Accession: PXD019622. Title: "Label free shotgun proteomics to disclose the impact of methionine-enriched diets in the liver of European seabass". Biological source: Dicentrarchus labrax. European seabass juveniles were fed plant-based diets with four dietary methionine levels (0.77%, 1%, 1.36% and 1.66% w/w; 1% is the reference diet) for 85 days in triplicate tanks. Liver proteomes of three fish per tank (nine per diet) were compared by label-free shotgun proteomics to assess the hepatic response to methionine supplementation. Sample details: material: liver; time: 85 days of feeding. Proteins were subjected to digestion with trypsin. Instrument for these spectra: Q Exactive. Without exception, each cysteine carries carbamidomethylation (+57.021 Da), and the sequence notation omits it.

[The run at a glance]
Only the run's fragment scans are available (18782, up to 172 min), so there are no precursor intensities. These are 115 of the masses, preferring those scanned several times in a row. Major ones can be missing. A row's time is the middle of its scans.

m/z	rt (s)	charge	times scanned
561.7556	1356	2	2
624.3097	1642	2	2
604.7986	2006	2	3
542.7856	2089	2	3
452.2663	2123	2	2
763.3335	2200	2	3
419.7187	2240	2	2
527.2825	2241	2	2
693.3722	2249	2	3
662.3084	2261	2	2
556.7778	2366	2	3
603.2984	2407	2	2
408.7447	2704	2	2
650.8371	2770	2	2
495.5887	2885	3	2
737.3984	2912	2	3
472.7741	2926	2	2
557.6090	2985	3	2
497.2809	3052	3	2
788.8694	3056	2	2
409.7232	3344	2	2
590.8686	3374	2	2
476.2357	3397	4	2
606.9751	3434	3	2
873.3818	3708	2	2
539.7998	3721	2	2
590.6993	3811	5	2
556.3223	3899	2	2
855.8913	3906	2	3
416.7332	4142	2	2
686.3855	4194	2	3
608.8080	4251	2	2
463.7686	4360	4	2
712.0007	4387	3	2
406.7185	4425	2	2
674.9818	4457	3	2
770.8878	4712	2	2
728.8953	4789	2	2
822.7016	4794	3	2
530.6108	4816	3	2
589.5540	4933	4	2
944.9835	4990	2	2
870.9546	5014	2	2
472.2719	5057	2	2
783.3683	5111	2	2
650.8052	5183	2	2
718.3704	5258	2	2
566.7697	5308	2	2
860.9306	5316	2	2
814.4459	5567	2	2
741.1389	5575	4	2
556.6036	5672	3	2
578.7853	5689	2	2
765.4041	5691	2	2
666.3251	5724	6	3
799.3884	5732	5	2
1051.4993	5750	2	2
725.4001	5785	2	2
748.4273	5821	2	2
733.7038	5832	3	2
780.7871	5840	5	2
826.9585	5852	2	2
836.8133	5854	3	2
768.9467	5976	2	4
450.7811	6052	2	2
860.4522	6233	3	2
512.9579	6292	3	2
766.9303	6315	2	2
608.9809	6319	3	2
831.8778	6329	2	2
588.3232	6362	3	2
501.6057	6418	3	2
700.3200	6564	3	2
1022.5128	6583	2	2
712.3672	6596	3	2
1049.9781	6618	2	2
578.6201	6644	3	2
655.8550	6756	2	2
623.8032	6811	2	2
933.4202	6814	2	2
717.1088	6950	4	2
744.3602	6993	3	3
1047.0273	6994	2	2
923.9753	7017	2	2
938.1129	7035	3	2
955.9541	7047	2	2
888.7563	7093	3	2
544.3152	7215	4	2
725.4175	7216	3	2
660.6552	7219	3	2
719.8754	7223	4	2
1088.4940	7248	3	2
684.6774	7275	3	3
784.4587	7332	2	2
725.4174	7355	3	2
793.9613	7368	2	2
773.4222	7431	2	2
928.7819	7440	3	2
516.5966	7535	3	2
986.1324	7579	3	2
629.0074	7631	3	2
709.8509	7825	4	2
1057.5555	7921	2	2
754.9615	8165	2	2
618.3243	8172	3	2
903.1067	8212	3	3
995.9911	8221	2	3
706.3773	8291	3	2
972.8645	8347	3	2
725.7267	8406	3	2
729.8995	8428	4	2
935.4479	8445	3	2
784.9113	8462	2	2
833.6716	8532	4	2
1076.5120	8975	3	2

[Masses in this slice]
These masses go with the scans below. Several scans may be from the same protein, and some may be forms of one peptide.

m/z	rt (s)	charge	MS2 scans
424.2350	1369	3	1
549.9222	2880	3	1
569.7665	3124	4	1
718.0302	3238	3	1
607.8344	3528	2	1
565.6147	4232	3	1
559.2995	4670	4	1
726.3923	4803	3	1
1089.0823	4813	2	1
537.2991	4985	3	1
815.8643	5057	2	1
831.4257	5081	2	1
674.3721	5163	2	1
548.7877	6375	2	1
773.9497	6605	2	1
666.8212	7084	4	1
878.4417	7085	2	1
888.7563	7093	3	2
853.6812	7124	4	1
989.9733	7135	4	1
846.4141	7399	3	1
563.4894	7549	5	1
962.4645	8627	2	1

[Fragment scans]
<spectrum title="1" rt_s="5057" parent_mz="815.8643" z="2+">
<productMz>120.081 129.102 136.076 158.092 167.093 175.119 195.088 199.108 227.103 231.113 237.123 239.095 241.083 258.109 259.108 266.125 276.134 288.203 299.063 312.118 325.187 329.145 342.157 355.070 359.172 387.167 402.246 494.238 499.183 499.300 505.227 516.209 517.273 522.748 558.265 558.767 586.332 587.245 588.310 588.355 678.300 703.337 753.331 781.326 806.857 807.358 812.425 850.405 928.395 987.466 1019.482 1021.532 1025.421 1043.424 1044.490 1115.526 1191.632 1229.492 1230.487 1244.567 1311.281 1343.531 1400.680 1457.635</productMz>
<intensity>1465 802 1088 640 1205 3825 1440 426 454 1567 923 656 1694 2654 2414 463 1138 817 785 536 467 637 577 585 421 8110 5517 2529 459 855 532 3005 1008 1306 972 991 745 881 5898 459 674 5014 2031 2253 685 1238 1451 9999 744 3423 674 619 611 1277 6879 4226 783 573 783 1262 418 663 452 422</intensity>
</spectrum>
Explained peaks: y(7) (850.41); b(3) (387.17); y(9) (1044.49); y(5) (588.31); y(3) (402.25); y(6) (703.34); y(10) (1115.53); y(1) (175.12); y(8) (987.47); b(4) (516.21); QE internal (258.11); y(8) 2+ (494.24); b(2) (259.11); b(7) (781.33); a(7) (753.33); a(2) (231.11); F immonium (120.08); GH internal (195.09); y(9) 2+ (522.75); b(9) (1043.42); y(11) (1244.57); precursor-NH3 2+ (807.36); GH-CO internal (167.09); FQ internal (276.13); y(4) (517.27); y(10) 2+ isotope (558.77); y(10) 2+ (558.27); b(5) (587.25); y(2) (288.20); b(11) isotope (1230.49); b(8) (928.40); precursor-H2O 2+ (806.86); y(12)-NH3 2+ (678.30); b(12) (1343.53); y(1)-NH3 (158.09); QEA internal (329.15); b(9)-H2O (1025.42); GHF internal (342.16); b(11) (1229.49); AGH internal (266.13); b(4)-NH3 (499.18); a(3) (359.17)
Leading candidate: [Gln->pyro-Glu]-QFQEAGHFDADNIR
Match confidence: secure, 99%
From: Spectrin alpha chain, non-erythrocytic 1 (sptan1, A0A8C4ER16)

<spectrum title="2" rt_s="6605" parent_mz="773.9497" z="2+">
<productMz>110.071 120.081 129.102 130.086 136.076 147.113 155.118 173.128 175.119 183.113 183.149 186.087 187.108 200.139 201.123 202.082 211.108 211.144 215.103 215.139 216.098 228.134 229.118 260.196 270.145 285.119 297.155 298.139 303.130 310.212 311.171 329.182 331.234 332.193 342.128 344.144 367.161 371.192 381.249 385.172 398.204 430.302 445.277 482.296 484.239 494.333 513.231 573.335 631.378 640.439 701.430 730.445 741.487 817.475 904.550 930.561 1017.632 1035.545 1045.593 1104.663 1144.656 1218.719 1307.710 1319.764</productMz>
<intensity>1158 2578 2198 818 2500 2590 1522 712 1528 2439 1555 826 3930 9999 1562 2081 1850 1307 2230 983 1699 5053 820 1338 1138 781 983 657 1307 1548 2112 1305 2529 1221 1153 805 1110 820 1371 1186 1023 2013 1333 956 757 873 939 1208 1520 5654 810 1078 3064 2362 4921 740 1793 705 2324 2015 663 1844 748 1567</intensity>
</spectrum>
Explained peaks: a(2) (200.14); y(6) (640.44); b(2) (228.13); y(8) (904.55); y(7) (741.49); y(1) (147.11); y(3) (331.23); Y immonium (136.08); SL-H2O internal (183.11); y(1)-H2O (129.10); b(3)-H2O (311.17); NS internal (202.08); y(10) (1104.66); y(4) (430.30); b(2)-NH3 (211.11); y(11) (1218.72); y(9) (1017.63); TN internal (216.10); y(12) (1319.76); SL internal (201.12); PI-CO internal (183.15); PIV internal (310.21); PIVA internal (381.25); y(2) (260.20); PI internal (211.14); TNS internal (303.13); b(3) (329.18); LT internal (215.14); b(5)-NH3 (513.23); PIVAL internal (494.33); y(1)-NH3 (130.09); TNS-H2O internal (285.12); SL-CO internal (173.13)
Leading candidate: NLTNSLYTPIVALK
Match confidence: probable, 90%
From: Retinol dehydrogenase (rdh8a, A0A8P4PWK9)

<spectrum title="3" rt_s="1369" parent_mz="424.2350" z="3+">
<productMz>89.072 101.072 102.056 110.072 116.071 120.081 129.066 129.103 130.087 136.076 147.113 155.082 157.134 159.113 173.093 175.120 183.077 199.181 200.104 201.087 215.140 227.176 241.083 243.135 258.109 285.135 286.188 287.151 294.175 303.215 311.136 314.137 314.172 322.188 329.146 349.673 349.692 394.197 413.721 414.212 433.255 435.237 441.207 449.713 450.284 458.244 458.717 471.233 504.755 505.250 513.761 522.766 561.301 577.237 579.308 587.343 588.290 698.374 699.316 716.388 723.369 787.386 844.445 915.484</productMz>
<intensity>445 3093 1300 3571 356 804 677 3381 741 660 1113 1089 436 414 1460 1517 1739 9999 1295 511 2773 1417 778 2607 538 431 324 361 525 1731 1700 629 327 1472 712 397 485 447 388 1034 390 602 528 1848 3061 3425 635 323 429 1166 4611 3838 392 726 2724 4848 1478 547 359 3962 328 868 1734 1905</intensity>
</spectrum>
Explained peaks: a(2) (199.18); y(4) (587.34); y(8)-H2O 2+ (513.76); y(5) (716.39); y(8) 2+ (522.77); H immonium (110.07); y(7) 2+ (458.24); y(1)-H2O (129.10); Q immonium (101.07); y(3) (450.28); LE-CO internal (215.14); y(9) 2+ (579.31); LE internal (243.14); y(7) (915.48); EA-H2O internal (183.08); y(6) (844.45); y(2) (303.22); EAQ-H2O internal (311.14); EA-CO internal (173.09); b(2) (227.18); E immonium (102.06); AQ internal (200.10); y(1) (147.11); y(6)-NH3 2+ (414.21); F immonium (120.08); y(1)-NH3 (130.09); EAQ internal (329.15); y(5)-H2O (698.37); QE internal (258.11); y(4) 2+ (294.18); EA internal (201.09); y(5)-H2O 2+ (349.69); HF internal (285.14); y(3)-NH3 (433.26); y(6)-H2O 2+ (413.72); LEA internal (314.17); y(2)-NH3 (286.19)
Leading candidate: LLEAQEHFRK
Match confidence: secure, 99%
From: Spectrin alpha chain, non-erythrocytic 1 (sptan1, A0A8C4ER16)

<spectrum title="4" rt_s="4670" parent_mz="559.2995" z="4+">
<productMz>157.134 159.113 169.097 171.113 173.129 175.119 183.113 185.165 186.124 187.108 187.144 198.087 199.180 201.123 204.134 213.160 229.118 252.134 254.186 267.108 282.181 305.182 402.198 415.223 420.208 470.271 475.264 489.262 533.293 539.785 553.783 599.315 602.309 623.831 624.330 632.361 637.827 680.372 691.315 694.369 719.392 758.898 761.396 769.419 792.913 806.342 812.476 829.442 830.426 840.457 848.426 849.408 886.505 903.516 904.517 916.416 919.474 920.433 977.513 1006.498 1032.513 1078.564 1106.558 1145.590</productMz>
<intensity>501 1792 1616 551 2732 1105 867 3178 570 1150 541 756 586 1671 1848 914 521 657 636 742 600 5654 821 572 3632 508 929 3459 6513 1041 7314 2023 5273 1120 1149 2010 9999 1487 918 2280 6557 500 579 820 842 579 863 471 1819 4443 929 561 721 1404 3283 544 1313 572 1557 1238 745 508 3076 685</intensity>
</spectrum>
Explained peaks: b(12) 2+ (637.83); b(10) 2+ (553.78); y(7) (719.39); y(5) (533.29); y(3) (305.18); b(11) 2+ (602.31); b(8) (840.46); y(4) (420.21); b(9) 2+ (489.26); VL-CO internal (185.17); b(10) (1106.56); b(13) 2+ (694.37); b(5) (599.32); y(6) (632.36); y(2) (204.13); y(8)-NH3 (830.43); LD-CO internal (201.12); PA internal (169.10); b(9) (977.51); y(2)-NH3 (187.11); VL internal (213.16); b(15)-H2O 2+ (792.91); y(4)-H2O (402.20); b(7) (769.42); HE internal (267.11); PAI internal (282.18); y(8)-H2O 2+ (415.22); y(2)-H2O (186.12); LG internal (171.11); LD internal (229.12); b(4) (470.27); a(10) (1078.56); y(8)-H2O (829.44)
Leading candidate: RLEAELGAHEPAIQSVLDTGK
Match confidence: secure, 99%
From: Spectrin alpha chain, non-erythrocytic 1 (sptan1, A0A8C4ER16)

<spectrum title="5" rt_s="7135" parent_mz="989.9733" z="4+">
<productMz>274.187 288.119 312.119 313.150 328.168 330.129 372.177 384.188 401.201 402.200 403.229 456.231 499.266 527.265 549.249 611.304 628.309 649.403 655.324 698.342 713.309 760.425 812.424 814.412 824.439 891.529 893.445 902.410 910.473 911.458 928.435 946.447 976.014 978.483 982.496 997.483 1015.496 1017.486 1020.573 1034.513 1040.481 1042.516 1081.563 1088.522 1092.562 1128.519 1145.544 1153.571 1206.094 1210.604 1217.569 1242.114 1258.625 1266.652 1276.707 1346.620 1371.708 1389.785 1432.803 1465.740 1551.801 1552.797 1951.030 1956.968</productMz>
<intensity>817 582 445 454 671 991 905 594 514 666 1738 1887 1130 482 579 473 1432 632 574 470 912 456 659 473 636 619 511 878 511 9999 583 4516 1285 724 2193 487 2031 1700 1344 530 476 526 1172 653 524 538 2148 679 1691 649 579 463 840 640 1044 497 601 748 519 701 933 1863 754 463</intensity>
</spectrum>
Explained peaks: y(9) (946.45); y(12) (1145.54); b(10) (1015.50); PMVQ internal (456.23); y(10) (1017.49); y(23) 2+ (1206.09); AEE internal (330.13); ELE internal (372.18); b(9) (902.41); y(13) (1258.63); y(19) 2+ (978.48); PMV internal (328.17); y(4)-H2O (402.20); y(11) (1088.52); y(14) (1371.71); y(9)-H2O (928.44); ASE internal (288.12); b(12) (1217.57); y(5) (549.25); PMVQAQ internal (655.32); b(11)-H2O (1128.52); y(20) 2+ (1042.52); ASEL internal (401.20); b(13) (1346.62); b(10)-H2O (997.48); PMVQA internal (527.27); b(6)-H2O (611.30); b(7)-H2O (698.34); AEE-H2O internal (312.12)
Leading candidate: VASELESEGLMAEEAPMVQAQQQELLGAAPGKDEADSK
Match confidence: probable, 90%
From: Spectrin alpha chain, non-erythrocytic 1 (sptan1, A0A8C4ER16)

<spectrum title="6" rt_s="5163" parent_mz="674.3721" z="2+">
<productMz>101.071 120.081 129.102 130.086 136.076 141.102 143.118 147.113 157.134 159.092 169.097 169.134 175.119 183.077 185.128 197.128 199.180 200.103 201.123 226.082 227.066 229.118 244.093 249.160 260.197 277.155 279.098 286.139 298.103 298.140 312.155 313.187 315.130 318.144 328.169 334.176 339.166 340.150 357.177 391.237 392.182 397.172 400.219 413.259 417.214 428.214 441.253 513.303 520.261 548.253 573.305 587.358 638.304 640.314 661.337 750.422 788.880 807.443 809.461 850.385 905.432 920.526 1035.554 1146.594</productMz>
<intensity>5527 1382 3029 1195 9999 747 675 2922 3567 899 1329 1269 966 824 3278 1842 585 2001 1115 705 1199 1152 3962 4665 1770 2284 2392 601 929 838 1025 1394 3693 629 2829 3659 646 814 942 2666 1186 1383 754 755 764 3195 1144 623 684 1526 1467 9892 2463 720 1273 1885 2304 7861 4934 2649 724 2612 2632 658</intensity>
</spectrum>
Explained peaks: Y immonium (136.08); y(5) (587.36); y(7) (807.44); Q immonium (101.07); QD internal (244.09); AQD internal (315.13); IGY internal (334.18); a(2) (157.13); b(2) (185.13); b(4) (428.21); y(1)-H2O (129.10); y(1) (147.11); PVM internal (328.17); y(3) (391.24); y(9) (1035.55); y(8) (920.53); AQ internal (200.10); y(6) (750.42); PV internal (197.13); y(2) (260.20); y(10)-H2O 2+ (573.31); b(3) (313.19); PV-CO internal (169.13); y(1)-NH3 (130.09); DI internal (229.12); PVMI internal (441.25); DI-CO internal (201.12); QDI internal (357.18); GYPV internal (417.21); a(4) (400.22); y(10)-NH3 (1146.59); GYP internal (318.14); DIG internal (286.14)
Leading candidate: IAQDIGYPVMIK
Match confidence: secure, 99%
From: Propionyl-CoA carboxylase alpha chain, mitochondrial (pcca, A0A8C4IAB3)

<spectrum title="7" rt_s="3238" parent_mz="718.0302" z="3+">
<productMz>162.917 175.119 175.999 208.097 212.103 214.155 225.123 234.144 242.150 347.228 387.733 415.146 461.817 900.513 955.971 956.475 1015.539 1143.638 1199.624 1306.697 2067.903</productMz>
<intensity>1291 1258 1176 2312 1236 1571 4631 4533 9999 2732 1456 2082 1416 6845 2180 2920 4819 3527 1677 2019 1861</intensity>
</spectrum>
Explained peaks: b(2) (242.15); y(8) (900.51); y(9) (1015.54); b(2)-NH3 (225.12); y(2) (234.14); y(10) (1143.64); y(17) 2+ isotope (956.48); y(3) (347.23); y(17) 2+ (955.97); y(11) (1306.70); a(2) (214.16)
Leading candidate: LQTATDESYKDPTNIQLSK
Match confidence: probable, 90%
From: Spectrin alpha chain, non-erythrocytic 1 (sptan1, A0A8C4ER16)

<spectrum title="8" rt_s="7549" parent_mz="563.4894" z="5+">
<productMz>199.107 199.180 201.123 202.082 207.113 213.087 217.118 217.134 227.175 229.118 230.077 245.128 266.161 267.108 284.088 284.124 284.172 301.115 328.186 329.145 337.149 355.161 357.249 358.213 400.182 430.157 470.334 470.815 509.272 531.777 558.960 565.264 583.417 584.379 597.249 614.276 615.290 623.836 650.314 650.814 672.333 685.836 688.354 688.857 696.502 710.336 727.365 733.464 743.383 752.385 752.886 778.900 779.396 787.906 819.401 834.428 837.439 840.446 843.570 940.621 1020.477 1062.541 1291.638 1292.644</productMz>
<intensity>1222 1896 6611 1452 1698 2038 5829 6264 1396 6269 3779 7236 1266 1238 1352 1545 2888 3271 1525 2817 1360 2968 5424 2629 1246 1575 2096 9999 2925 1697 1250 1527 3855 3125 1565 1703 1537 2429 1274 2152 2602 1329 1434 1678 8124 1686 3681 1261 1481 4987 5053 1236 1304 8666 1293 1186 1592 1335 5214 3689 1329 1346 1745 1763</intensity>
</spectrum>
Explained peaks: y(14) 2+ (787.91); y(13) 2+ isotope (752.89); y(13) 2+ (752.39); b(7) (727.37); NAD internal (301.12); y(2) (284.17); NDV internal (329.15); y(10) 2+ (623.84); b(13)-H2O (1292.64); y(3) 2+ (207.11); y(8) 2+ (531.78); b(7)-NH3 (710.34); y(11) 2+ isotope (688.86); y(15) 2+ (837.44); NADE internal (430.16); y(13)-H2O 2+ (743.38); y(11) 2+ (688.35); y(8) (1062.54); b(8) (840.45); y(14)-NH3 2+ (779.40); y(2)-H2O (266.16); ANDV internal (400.18); y(14)-H2O 2+ (778.90); y(6) (834.43)
Leading candidate: ALINADELANDVAGAEALLDRHQEHK
Match confidence: probable, 90%
From: Spectrin alpha chain, non-erythrocytic 1 (sptan1, A0A8C4ER16)

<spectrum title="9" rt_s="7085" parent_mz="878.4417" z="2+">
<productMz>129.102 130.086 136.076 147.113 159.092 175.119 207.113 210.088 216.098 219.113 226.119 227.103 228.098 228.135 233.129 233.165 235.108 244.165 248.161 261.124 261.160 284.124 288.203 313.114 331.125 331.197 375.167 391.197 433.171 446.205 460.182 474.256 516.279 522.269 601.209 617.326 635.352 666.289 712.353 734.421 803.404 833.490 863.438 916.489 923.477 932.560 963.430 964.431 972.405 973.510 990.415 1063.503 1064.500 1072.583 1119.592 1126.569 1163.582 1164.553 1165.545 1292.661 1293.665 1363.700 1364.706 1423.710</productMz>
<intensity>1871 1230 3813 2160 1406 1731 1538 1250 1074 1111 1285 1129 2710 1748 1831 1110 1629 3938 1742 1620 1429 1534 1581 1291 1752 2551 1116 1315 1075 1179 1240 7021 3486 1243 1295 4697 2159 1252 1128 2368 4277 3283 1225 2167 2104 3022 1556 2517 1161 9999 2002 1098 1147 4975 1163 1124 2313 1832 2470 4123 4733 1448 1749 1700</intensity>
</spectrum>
Explained peaks: y(9) (973.51); y(10) (1072.58); y(12) isotope (1293.67); y(6) (617.33); y(7) (803.40); y(12) (1292.66); y(2) (244.17); Y immonium (136.08); y(5) (516.28); b(3)-H2O (228.10); y(3) (331.20); y(8) (916.49); y(1) (147.11); y(1)-H2O (129.10); y(13) isotope (1364.71); SF internal (235.11); SF-CO internal (207.11); y(13) (1363.70); W immonium (159.09); AGYV internal (391.20); b(7)-H2O (666.29); y(1)-NH3 (130.09); b(5)-H2O (446.21); b(4)-H2O (375.17); FA internal (219.11); QS internal (216.10)
Leading candidate: GTSFAGYVGLWTGQSPK
Match confidence: secure, 99%
From: N-acylethanolamine-hydrolyzing acid amidase (NAAA, E6ZFN9)
Probable second peptide in the scan: IYSHEGTDSPADSDDIVVVLNNFK [z=3] - y(4) (522.27); y(5) (635.35); y(6) (734.42); y(7) (833.49); y(8) (932.56); b(9) (990.42)

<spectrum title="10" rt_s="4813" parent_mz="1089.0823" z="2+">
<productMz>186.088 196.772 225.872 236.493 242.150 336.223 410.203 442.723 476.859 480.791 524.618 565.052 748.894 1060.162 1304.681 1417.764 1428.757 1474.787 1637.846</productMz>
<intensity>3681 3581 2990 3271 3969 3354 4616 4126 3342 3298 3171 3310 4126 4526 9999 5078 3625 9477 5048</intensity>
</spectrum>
Explained peaks: y(13) (1304.68); y(15) (1474.79); y(14) (1417.76); y(16) (1637.85); b(5)-NH3 (410.20); b(3) (242.15); AN internal (186.09)
Leading candidate: AGIANLYGIAGSTNVTGDQVKK
Match confidence: uncertain, 60%
From: Fructose-1,6-bisphosphatase 1 (fbp1b, A0A8C4GRA8), if the peptide is right

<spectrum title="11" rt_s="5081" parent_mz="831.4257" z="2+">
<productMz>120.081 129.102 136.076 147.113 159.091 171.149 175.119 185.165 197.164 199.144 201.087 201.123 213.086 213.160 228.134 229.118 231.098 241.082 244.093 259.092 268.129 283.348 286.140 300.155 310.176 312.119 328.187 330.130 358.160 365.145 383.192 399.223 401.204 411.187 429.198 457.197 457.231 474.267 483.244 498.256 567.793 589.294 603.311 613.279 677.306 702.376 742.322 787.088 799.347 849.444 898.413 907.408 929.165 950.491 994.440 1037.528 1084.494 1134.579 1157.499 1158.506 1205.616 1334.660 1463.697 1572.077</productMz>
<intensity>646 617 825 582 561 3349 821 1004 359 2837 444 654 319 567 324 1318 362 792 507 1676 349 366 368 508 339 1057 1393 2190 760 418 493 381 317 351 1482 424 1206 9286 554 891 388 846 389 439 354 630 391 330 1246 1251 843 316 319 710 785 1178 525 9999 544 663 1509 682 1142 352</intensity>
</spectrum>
Explained peaks: y(10) (1134.58); y(4) (474.27); a(2) (171.15); b(2) (199.14); EEA internal (330.13); EE internal (259.09); y(11) (1205.62); VEEA internal (429.20); b(3) (328.19); VE internal (229.12); y(7) (849.44); b(4) (457.23); y(9) (1037.53); y(13) (1463.70); EEA-H2O internal (312.12); y(5) (589.29); y(1) (175.12); EE-H2O internal (241.08); VEE internal (358.16); y(8) (950.49); y(12) (1334.66); VE-CO internal (201.12); F immonium (120.08); y(6) (702.38); PTT internal (300.16); EA internal (201.09); y(11) 2+ (603.31); y(10) 2+ (567.79); PST internal (286.14); EE-CO internal (231.10); PST-H2O internal (268.13); b(3)-H2O (310.18); DP internal (213.09)
Leading candidate: VVEEAPSTFLDPTTR
Match confidence: secure, 99%
From: Propionyl-CoA carboxylase alpha chain, mitochondrial (pcca, A0A8C4IAB3)
Probable second peptide in the scan: GADIM[Oxidation]YSGTIDCWR [z=2] - b(3) (244.09); y(7) (907.41); y(8) (994.44); y(9) (1157.50)

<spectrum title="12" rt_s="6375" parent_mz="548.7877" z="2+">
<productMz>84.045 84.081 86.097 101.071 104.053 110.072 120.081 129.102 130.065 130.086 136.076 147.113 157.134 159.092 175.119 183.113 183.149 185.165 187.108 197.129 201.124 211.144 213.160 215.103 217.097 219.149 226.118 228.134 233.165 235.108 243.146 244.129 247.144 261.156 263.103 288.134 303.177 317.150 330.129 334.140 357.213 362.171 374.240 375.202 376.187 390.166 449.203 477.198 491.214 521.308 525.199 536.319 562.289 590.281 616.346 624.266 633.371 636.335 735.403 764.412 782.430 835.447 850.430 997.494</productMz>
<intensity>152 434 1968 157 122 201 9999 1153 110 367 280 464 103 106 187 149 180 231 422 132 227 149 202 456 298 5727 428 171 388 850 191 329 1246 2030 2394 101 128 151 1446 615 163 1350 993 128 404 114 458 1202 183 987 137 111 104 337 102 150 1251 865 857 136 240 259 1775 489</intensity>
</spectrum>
Explained peaks: F immonium (120.08); a(2) (219.15); FD internal (263.10); y(2) (261.16); L/I immonium (86.10); y(7) (850.43); DVD internal (330.13); b(3) (362.17); b(2) (247.14); FDVD internal (477.20); y(1)-H2O (129.10); y(3) (374.24); y(4) (521.31); y(5) (636.34); y(6) (735.40); FD-CO internal (235.11); y(8) (997.49); y(1) (147.11); DV internal (215.10); K-NH3 immonium (84.08); DV-CO internal (187.11); DFL internal (376.19); y(1)-NH3 (130.09); y(2)-NH3 (244.13); y(2)-H2O (243.15); LN internal (228.13); y(3)-NH3 (357.21); FLN internal (375.20)
Leading candidate: VFDVDFLNK
Match confidence: secure, 99%
From: N-acylethanolamine-hydrolyzing acid amidase (NAAA, E6ZFN9)

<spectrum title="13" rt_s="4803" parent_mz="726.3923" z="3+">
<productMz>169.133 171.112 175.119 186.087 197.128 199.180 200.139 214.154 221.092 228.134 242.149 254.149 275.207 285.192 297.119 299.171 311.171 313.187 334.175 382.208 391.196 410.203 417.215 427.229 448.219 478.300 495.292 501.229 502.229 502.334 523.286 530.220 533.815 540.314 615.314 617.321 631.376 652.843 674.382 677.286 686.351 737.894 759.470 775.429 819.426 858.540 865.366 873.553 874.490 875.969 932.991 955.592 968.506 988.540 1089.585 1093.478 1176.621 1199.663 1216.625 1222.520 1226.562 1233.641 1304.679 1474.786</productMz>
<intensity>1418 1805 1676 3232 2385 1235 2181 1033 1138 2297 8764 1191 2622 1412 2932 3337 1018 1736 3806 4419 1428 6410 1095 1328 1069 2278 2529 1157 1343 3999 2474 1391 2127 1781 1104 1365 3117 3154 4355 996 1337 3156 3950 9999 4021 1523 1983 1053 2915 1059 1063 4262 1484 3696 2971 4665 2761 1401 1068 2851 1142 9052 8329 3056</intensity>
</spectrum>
Explained peaks: y(7) (775.43); y(12) (1233.64); b(3) (242.15); y(13) (1304.68); b(5)-NH3 (410.20); y(6) (674.38); y(16) 2+ (819.43); y(4) (502.33); LYG internal (334.18); y(9) (988.54); IAN internal (299.17); AN internal (186.09); y(15) 2+ (737.89); y(13) 2+ (652.84); y(15) (1474.79); y(10) (1089.59); y(8) (874.49); y(11) (1176.62); y(2) (275.21); b(6)-NH3 (523.29); NL internal (228.13); NL-CO internal (200.14); GI internal (171.11); b(6) (540.31); b(4) (313.19); y(19) 2+ (968.51); NLY internal (391.20); a(4) (285.19); y(12) 2+ (617.32); b(7)-NH3 (686.35); b(5) (427.23); YG internal (221.09); NLYG internal (448.22); y(12)-NH3 (1216.63); y(18) 2+ (932.99); y(17) 2+ (875.97); a(3) (214.15)
Leading candidate: AGIANLYGIAGSTNVTGDQVKK
Match confidence: secure, 99%
From: Fructose-1,6-bisphosphatase 1 (fbp1b, A0A8C4GRA8)

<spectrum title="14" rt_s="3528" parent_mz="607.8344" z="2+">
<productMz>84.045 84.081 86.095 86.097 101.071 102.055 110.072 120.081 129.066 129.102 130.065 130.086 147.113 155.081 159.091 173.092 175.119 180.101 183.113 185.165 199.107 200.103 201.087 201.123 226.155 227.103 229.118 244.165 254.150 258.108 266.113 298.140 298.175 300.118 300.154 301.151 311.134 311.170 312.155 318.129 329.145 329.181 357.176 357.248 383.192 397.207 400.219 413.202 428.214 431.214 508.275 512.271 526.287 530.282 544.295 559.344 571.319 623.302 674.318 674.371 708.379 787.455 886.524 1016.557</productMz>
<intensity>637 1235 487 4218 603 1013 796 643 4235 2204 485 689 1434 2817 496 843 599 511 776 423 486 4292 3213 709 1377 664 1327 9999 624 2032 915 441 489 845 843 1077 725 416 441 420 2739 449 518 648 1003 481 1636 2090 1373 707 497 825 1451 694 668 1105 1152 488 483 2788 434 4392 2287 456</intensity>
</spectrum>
Explained peaks: y(2) (244.17); y(7) (787.46); b(3) (200.10); b(2) (129.07); L/I immonium (86.10); AE internal (201.09); y(6) (674.37); b(4) (329.15); y(8) (886.52); y(1)-H2O (129.10); GAE internal (258.11); a(5) (400.22); y(1) (147.11); y(2)-H2O (226.16); b(5) (428.21); EV internal (229.12); K-NH3 immonium (84.08); y(5) (559.34); a(4) (301.15); E immonium (102.06); DTT-H2O internal (300.12); AE-CO internal (173.09); AEV internal (300.15); b(4)-H2O (311.13); EV-CO internal (201.12); IDTT internal (431.21); y(1)-NH3 (130.09); y(3) (357.25); E-H2O immonium (84.05); a(2) (101.07); GAEV internal (357.18); DTT internal (318.13)
Leading candidate: AGAEVIDTTIPK
Match confidence: secure, 99%
From: N-acylethanolamine-hydrolyzing acid amidase (NAAA, E6ZFN9)

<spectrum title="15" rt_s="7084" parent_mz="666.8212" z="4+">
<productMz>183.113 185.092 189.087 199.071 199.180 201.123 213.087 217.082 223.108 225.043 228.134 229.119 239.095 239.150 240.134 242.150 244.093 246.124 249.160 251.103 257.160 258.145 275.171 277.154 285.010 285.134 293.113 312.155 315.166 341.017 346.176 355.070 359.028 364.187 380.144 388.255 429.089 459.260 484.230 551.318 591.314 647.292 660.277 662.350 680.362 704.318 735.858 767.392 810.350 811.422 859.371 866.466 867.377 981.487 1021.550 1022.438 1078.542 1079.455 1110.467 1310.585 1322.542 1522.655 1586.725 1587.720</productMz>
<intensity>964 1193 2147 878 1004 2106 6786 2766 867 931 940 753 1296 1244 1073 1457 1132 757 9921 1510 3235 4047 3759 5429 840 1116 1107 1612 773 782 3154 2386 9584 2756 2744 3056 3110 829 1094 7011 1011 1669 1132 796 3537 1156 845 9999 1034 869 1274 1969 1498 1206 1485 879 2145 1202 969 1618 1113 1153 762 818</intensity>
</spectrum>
Explained peaks: y(6) (767.39); a(2) (249.16); y(4) (551.32); PD internal (213.09); b(2) (277.15); y(2)-NH3 (258.15); y(2) (275.17); y(5) (680.36); y(2)-H2O (257.16); b(3)-H2O (346.18); y(3) (388.26); SE internal (217.08); b(3) (364.19); SEY internal (380.14); SE-CO internal (189.09); y(9) (1078.54); SL internal (201.12); y(7) (866.47); PDV internal (312.16); YS internal (251.10); LQ internal (242.15); y(8) (981.49); PD-CO internal (185.09); NE internal (244.09); HF internal (285.13); EY internal (293.11); AQHF internal (484.23); b(5) (591.31); SL-H2O internal (183.11); LN internal (228.13); SE-H2O internal (199.07); YS-CO internal (223.11); b(4)-H2O (459.26); b(13) isotope (1587.72); y(5)-H2O (662.35); SLN internal (315.17); b(13) (1586.73)
Leading candidate: IYSLNEGYAQHFYPDVSEYLQK
Match confidence: secure, 99%
From: Fructose-1,6-bisphosphatase 1 (fbp1b, A0A8C4GRA8)

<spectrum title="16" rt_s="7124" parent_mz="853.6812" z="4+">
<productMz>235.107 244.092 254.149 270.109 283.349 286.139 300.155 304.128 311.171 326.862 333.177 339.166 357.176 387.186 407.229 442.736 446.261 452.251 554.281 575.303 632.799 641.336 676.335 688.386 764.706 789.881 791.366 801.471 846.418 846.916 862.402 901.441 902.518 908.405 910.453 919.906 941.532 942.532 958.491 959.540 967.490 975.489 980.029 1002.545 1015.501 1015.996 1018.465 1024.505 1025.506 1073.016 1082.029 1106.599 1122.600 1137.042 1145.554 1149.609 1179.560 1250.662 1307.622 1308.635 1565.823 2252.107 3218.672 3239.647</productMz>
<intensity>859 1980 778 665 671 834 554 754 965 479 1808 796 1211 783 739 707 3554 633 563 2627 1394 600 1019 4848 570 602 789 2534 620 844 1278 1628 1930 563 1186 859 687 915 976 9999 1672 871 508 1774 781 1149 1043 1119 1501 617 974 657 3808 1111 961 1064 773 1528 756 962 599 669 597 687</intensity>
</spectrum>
Explained peaks: y(9) (959.54); y(6) (688.39); y(10) (1122.60); y(4) (446.26); y(5) (575.30); y(7) (801.47); b(2) (244.09); y(8) (902.52); y(3) (333.18); b(16)-H2O 2+ (901.44); y(11) (1250.66); b(3) (357.18); b(16) 2+ (910.45); b(18)-NH3 2+ (1016.00); b(18) 2+ (1024.51); b(20)-NH3 2+ (1137.04); b(20) 2+ (1145.55); b(15) 2+ isotope (846.92); b(3)-H2O (339.17); b(18)-H2O 2+ (1015.50); b(11) (1179.56); y(9)-H2O (941.53); b(4)-H2O (452.25); b(15) 2+ (846.42); b(19)-NH3 2+ (1073.02); b(8) (908.41); ELG internal (300.16)
Leading candidate: ENLLDEHGSIALRQDQIDNQYGTLLELGEK
Match confidence: secure, 99%
From: a variant or close relative of Spectrin alpha chain, non-erythrocytic 1 (sptan1, A0A8C4ER16)

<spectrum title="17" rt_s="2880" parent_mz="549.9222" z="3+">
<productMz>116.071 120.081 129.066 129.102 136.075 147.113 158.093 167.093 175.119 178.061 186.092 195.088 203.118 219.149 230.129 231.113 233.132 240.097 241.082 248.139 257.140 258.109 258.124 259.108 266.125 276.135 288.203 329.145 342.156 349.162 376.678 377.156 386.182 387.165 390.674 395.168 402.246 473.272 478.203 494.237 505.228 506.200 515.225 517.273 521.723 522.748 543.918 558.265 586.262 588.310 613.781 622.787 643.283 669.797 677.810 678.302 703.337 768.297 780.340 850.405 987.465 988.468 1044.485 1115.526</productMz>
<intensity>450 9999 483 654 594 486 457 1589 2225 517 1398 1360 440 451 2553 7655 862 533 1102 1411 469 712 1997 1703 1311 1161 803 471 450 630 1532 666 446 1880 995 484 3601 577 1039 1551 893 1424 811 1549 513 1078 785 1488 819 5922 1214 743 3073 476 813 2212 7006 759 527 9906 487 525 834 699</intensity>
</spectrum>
Against scan 1, this peptide measures about 17.03 Da heavier. The peaks in common include that scan's y(6), y(7), y(8), y(8) 2+, y(9), y(9) 2+, y(10) and y(10) 2+. Shifted by that mass: scan 1's b(2) to 276.14.
Explained peaks: F immonium (120.08); y(7) (850.41); y(6) (703.34); y(5) (588.31); y(3) (402.25); b(6)-H2O (643.28); y(1) (175.12); y(12)-NH3 2+ (678.30); b(2)-H2O (258.12); b(3)-NH3 (387.17); b(2)-NH3 (259.11); GH-CO internal (167.09); y(8) 2+ (494.24); y(4) (517.27); y(10) 2+ (558.27); a(2) (248.14); GH internal (195.09); AGH internal (266.13); y(11)-H2O 2+ (613.78); b(2) (276.14); y(9) 2+ (522.75); b(7)-H2O 2+ (390.67); y(9) (1044.49); b(5)-H2O (586.26); y(12)-H2O 2+ (677.81); b(4)-H2O (515.23); y(2) (288.20); precursor-H2O 3+ (543.92); y(11) 2+ (622.79); QE internal (258.11); y(10) (1115.53); QE-H2O internal (240.10); b(7)-H2O (780.34); y(8) isotope (988.47); b(9)-H2O 2+ (521.72); y(8) (987.47); EAGH internal (395.17); AG internal (129.07); QEA internal (329.15); y(1)-NH3 (158.09); GHF internal (342.16); b(3)-H2O (386.18)
Leading candidate: QFQEAGHFDADNIR
Match confidence: secure, 99%
From: Spectrin alpha chain, non-erythrocytic 1 (sptan1, A0A8C4ER16)

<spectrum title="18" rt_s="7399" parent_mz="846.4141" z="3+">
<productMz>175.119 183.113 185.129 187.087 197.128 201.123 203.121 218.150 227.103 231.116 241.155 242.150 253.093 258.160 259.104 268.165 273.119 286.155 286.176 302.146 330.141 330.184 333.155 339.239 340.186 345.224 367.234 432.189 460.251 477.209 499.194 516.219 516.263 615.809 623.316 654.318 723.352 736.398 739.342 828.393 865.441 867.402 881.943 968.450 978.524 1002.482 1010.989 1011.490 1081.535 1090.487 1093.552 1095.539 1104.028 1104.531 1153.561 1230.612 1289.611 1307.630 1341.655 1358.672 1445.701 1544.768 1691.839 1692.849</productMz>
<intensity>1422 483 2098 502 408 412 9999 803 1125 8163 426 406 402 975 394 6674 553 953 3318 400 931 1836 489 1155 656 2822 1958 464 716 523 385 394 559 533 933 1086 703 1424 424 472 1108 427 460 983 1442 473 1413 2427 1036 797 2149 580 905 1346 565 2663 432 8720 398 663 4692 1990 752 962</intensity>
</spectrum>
Explained peaks: a(2) (203.12); b(2) (231.12); y(12) (1445.70); y(3) (345.22); y(10) (1230.61); y(18) 2+ isotope (1011.49); y(9) (1093.55); y(13) (1544.77); b(3) (330.18); y(8) (978.52); y(6) (736.40); y(1) (175.12); y(18) 2+ (1010.99); y(19) 2+ isotope (1104.53); y(7) (865.44); VW-CO internal (258.16); y(14) isotope (1692.85); VW internal (286.16); y(5) (623.32); GSNA internal (330.14); y(19) 2+ (1104.03); y(14) (1691.84); y(4) (460.25); y(12) 2+ (723.35); y(11) (1358.67); y(20) 2+ (1153.56); b(4) (516.26); SNA internal (273.12); y(10) 2+ (615.81); NAF internal (333.16); y(18)-NH3 2+ (1002.48); y(15) 2+ (881.94); HD internal (253.09); y(11)-NH3 (1341.66); GSN internal (259.10)
Leading candidate: MVVWGSNAFVSQHDLELYDAVR via the M+1 peak
Match confidence: secure, 99%
From: AB hydrolase-1 domain-containing protein (bphl, A0A8P4G775)

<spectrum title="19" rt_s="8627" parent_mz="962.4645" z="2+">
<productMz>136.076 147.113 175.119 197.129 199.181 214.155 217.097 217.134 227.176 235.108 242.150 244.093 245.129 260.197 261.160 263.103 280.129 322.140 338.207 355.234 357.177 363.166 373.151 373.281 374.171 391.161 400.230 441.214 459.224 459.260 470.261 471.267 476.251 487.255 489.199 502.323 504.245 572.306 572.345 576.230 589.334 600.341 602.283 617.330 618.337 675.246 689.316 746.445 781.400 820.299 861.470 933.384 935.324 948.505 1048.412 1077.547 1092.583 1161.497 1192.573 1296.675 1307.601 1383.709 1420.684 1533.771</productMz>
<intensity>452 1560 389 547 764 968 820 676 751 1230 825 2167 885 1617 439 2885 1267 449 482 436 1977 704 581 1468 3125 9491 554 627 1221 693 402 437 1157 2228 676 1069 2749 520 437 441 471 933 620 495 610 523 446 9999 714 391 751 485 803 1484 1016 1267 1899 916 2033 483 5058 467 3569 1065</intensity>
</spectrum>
Explained peaks: y(6) (746.45); b(3) (391.16); y(11) (1307.60); y(12) (1420.68); PFE internal (374.17); b(2) (263.10); b(4) (504.25); PFEI internal (487.26); DQ internal (244.09); y(10) (1192.57); DQL internal (357.18); y(2) (260.20); y(1) (147.11); y(8) (948.51); y(3) (373.28); y(9) (1077.55); a(2) (235.11); a(4) (476.25); y(4) (502.32); y(13) (1533.77); QL-CO internal (214.16); PFEIL internal (600.34); PF internal (245.13); QL internal (242.15); LL-CO internal (199.18); y(7) (861.47); LL internal (227.18); a(3) (363.17); PF-CO internal (217.13); DPFE internal (489.20); b(3)-H2O (373.15); b(5) (617.33); a(5) (589.33); QLL internal (355.23); DQLL internal (470.26)
Leading candidate: FDQLLDDESDPFEILK
Match confidence: secure, 99%
From: a variant or close relative of SERPINE1 mRNA binding protein 1a (serbp1a, A0A8C4HD50)

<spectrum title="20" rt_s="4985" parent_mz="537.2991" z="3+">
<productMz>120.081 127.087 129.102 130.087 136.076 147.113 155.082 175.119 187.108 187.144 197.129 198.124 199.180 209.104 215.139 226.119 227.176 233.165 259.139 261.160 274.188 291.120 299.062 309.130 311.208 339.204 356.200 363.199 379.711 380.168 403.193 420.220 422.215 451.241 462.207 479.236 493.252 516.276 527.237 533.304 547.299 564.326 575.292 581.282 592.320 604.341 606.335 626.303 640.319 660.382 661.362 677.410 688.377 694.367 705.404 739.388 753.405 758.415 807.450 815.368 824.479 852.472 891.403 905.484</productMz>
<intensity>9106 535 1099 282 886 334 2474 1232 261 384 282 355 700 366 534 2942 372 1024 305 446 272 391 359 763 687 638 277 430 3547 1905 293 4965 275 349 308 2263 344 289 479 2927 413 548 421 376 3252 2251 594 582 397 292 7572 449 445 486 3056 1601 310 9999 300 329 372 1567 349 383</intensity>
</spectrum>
Explained peaks: y(8) (758.42); F immonium (120.08); y(7) (661.36); y(4) (420.22); y(8) 2+ (379.71); b(6) (592.32); b(7) (705.40); PGA internal (226.12); y(5) (533.30); PG internal (155.08); b(5) (479.24); y(6) (604.34); b(4) (380.17); b(8) (852.47); y(1) (175.12); LF-CO internal (233.17); b(3) (309.13); LL-CO internal (199.18); PGAL internal (339.20); a(6) (564.33); PG-CO internal (127.09); a(7) (677.41); LF internal (261.16); b(7)-NH3 (688.38); y(3) (363.20); b(6)-NH3 (575.29); b(3)-H2O (291.12); y(9) (905.48); LL internal (227.18); a(8) (824.48); HA internal (209.10); a(5) (451.24); b(5)-NH3 (462.21); y(2)-NH3 (259.14); y(4)-NH3 (403.19); y(5)-NH3 (516.28); NHAV internal (422.22)
Leading candidate: GNHAVLLFPGALGSTR
Match confidence: secure, 99%
From: AB hydrolase-1 domain-containing protein (bphl, A0A8P4G775)

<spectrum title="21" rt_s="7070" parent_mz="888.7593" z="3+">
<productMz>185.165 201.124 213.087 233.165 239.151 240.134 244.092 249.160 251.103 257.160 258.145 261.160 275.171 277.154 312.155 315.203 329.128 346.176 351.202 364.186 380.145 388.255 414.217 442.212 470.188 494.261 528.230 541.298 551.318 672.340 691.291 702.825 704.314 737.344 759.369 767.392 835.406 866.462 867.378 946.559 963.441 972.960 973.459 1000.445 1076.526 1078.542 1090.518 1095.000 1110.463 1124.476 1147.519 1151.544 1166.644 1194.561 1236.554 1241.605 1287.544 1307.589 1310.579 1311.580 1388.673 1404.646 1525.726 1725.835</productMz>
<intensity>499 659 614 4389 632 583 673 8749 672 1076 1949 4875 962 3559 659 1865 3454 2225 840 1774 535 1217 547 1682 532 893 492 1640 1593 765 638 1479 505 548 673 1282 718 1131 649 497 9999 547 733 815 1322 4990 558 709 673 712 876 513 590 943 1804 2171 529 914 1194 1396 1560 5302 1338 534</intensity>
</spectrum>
The same neutral mass as scan 15, in a different charge state and at about the same time. Recurring here: that scan's b(2), b(3), y(2), y(3), y(4), y(6), y(7) and y(9).
Explained peaks: a(2) (249.16); y(9) (1078.54); b(2) (277.15); b(3)-H2O (346.18); y(10) (1241.61); y(2)-NH3 (258.15); b(3) (364.19); y(4) (551.32); y(11) (1388.67); y(12) (1525.73); y(6) (767.39); y(3) (388.26); y(7) (866.46); y(2)-H2O (257.16); y(2) (275.17); y(20) 2+ (1194.56); y(16) 2+ isotope (973.46); b(7)-H2O (759.37); PDV internal (312.16); PDVSEY internal (691.29); y(16) 2+ (972.96); SEY internal (380.15); PDVSE internal (528.23)
Leading candidate: IYSLNEGYAQHFYPDVSEYLQK
Match confidence: secure, 99%
From: Fructose-1,6-bisphosphatase 1 (fbp1b, A0A8C4GRA8)

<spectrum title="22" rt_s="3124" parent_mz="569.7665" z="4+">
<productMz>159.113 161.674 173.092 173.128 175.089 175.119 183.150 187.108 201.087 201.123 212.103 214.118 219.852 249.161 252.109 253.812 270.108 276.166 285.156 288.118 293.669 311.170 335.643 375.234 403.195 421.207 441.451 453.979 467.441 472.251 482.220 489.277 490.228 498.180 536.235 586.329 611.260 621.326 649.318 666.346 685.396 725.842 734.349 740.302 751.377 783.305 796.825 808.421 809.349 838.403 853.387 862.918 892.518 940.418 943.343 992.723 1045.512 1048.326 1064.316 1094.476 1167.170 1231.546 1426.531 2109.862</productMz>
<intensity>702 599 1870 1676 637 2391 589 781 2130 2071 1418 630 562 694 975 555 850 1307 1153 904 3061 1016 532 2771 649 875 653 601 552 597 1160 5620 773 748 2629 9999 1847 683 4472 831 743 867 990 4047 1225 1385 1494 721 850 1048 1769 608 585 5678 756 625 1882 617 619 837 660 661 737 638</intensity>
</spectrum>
Explained peaks: y(5) (586.33); y(4) (489.28); b(5) (649.32); y(5) 2+ (293.67); y(3) (375.23); b(4) (536.24); y(1) (175.12); VT internal (201.12); y(9) (1045.51); VT-CO internal (173.13); PN internal (212.10); y(2) (276.17); y(5)-NH3 2+ (285.16); VPN internal (311.17); y(13) 2+ (734.35); HN internal (252.11); b(3) (421.21); y(13)-NH3 2+ (725.84); b(6) (809.35); b(9) (1094.48); y(6) (685.40); a(5) (621.33); b(10) (1231.55); b(3)-H2O (403.20); NV internal (214.12); y(4)-NH3 (472.25)
Leading candidate: KYEDICPSTHNMDVPNVTR
Match confidence: secure, 99%
From: Eukaryotic translation initiation factor 5A (LOC127361630, A0A8P4KCQ4)

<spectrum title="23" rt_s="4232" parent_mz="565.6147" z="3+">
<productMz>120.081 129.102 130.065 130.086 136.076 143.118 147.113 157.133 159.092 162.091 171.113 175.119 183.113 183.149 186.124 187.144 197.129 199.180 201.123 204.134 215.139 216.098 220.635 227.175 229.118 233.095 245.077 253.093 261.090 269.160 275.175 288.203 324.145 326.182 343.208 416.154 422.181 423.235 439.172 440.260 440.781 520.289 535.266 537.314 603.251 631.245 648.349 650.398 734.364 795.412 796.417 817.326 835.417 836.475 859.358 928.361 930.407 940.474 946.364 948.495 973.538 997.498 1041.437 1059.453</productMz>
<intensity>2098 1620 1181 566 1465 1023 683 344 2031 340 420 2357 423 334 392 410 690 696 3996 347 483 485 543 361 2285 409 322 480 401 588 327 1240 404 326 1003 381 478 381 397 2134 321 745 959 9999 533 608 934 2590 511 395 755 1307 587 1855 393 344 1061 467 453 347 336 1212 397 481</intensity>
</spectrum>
Explained peaks: y(5) (537.31); a(2) (201.12); y(6) (650.40); y(1) (175.12); b(2) (229.12); y(4) (440.26); W immonium (159.09); y(7) (836.48); Y immonium (136.08); y(3) (343.21); y(5)-NH3 (520.29); y(5) 2+ (269.16); y(4) 2+ (220.64); TN internal (216.10); DH internal (253.09); HW internal (324.15); DHW internal (439.17); b(7) (859.36); YDH internal (416.15); y(4)-NH3 (423.24); y(8) (973.54); y(3)-NH3 (326.18)
Leading candidate: VETNYDHWLPPPAR
Match confidence: secure, 99%
From: N-acylethanolamine-hydrolyzing acid amidase (NAAA, E6ZFN9)

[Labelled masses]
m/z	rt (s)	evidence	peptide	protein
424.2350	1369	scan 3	LLEAQEHFRK	sptan1
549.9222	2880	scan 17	QFQEAGHFDADNIR	sptan1
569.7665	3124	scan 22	KYEDICPSTHNMDVPNVTR	Eukaryotic translation initiation factor 5A (A0A8P4KCQ4)
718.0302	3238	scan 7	LQTATDESYKDPTNIQLSK	sptan1
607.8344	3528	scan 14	AGAEVIDTTIPK	NAAA
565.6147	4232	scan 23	VETNYDHWLPPPAR	NAAA
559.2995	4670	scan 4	RLEAELGAHEPAIQSVLDTGK	sptan1
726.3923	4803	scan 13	AGIANLYGIAGSTNVTGDQVKK	fbp1b
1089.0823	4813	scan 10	AGIANLYGIAGSTNVTGDQVKK (uncertain)	fbp1b, if the peptide is right
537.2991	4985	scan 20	GNHAVLLFPGALGSTR	bphl
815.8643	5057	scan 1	[Gln->pyro-Glu]-QFQEAGHFDADNIR	sptan1
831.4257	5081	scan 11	VVEEAPSTFLDPTTR	pcca
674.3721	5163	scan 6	IAQDIGYPVMIK	pcca
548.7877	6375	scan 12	VFDVDFLNK	NAAA
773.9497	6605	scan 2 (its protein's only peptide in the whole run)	NLTNSLYTPIVALK	rdh8a (rests on one peptide)
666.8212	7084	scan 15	IYSLNEGYAQHFYPDVSEYLQK	fbp1b
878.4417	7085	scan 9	GTSFAGYVGLWTGQSPK	NAAA
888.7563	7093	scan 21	IYSLNEGYAQHFYPDVSEYLQK	fbp1b
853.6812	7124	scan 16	ENLLDEHGSIALRQDQIDNQYGTLLELGEK	a variant or close relative of sptan1
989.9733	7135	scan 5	VASELESEGLMAEEAPMVQAQQQELLGAAPGKDEADSK	sptan1
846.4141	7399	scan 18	MVVWGSNAFVSQHDLELYDAVR via the M+1 peak	bphl
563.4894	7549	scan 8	ALINADELANDVAGAEALLDRHQEHK	sptan1
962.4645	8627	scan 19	FDQLLDDESDPFEILK	a variant or close relative of serbp1a

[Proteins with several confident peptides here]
- Scans 1, 3, 4, 5, 7, 8, 16 and 17: 7 peptides of Spectrin alpha chain, non-erythrocytic 1 (sptan1, A0A8C4ER16) or of its close relatives.
- Scans 6 and 11: 2 peptides of Propionyl-CoA carboxylase alpha chain, mitochondrial (pcca, A0A8C4IAB3). These scans cover residues 167-178 and 258-272 of its 687 residues.
- Scans 9, 12, 14 and 23: 4 peptides of N-acylethanolamine-hydrolyzing acid amidase (NAAA, E6ZFN9). These scans cover residues 41-61, 157-173 and 273-286 of its 368 residues.
- Scans 13, 15 and 21: 2 peptides of Fructose-1,6-bisphosphatase 1 (fbp1b, A0A8C4GRA8). These scans cover residues 52-73 and 209-230 of its 337 residues. Scan 10 may belong here too.
- Scans 18 and 20: 2 peptides of AB hydrolase-1 domain-containing protein (bphl, A0A8P4G775). These scans cover residues 51-66 and 151-172 of its 284 residues.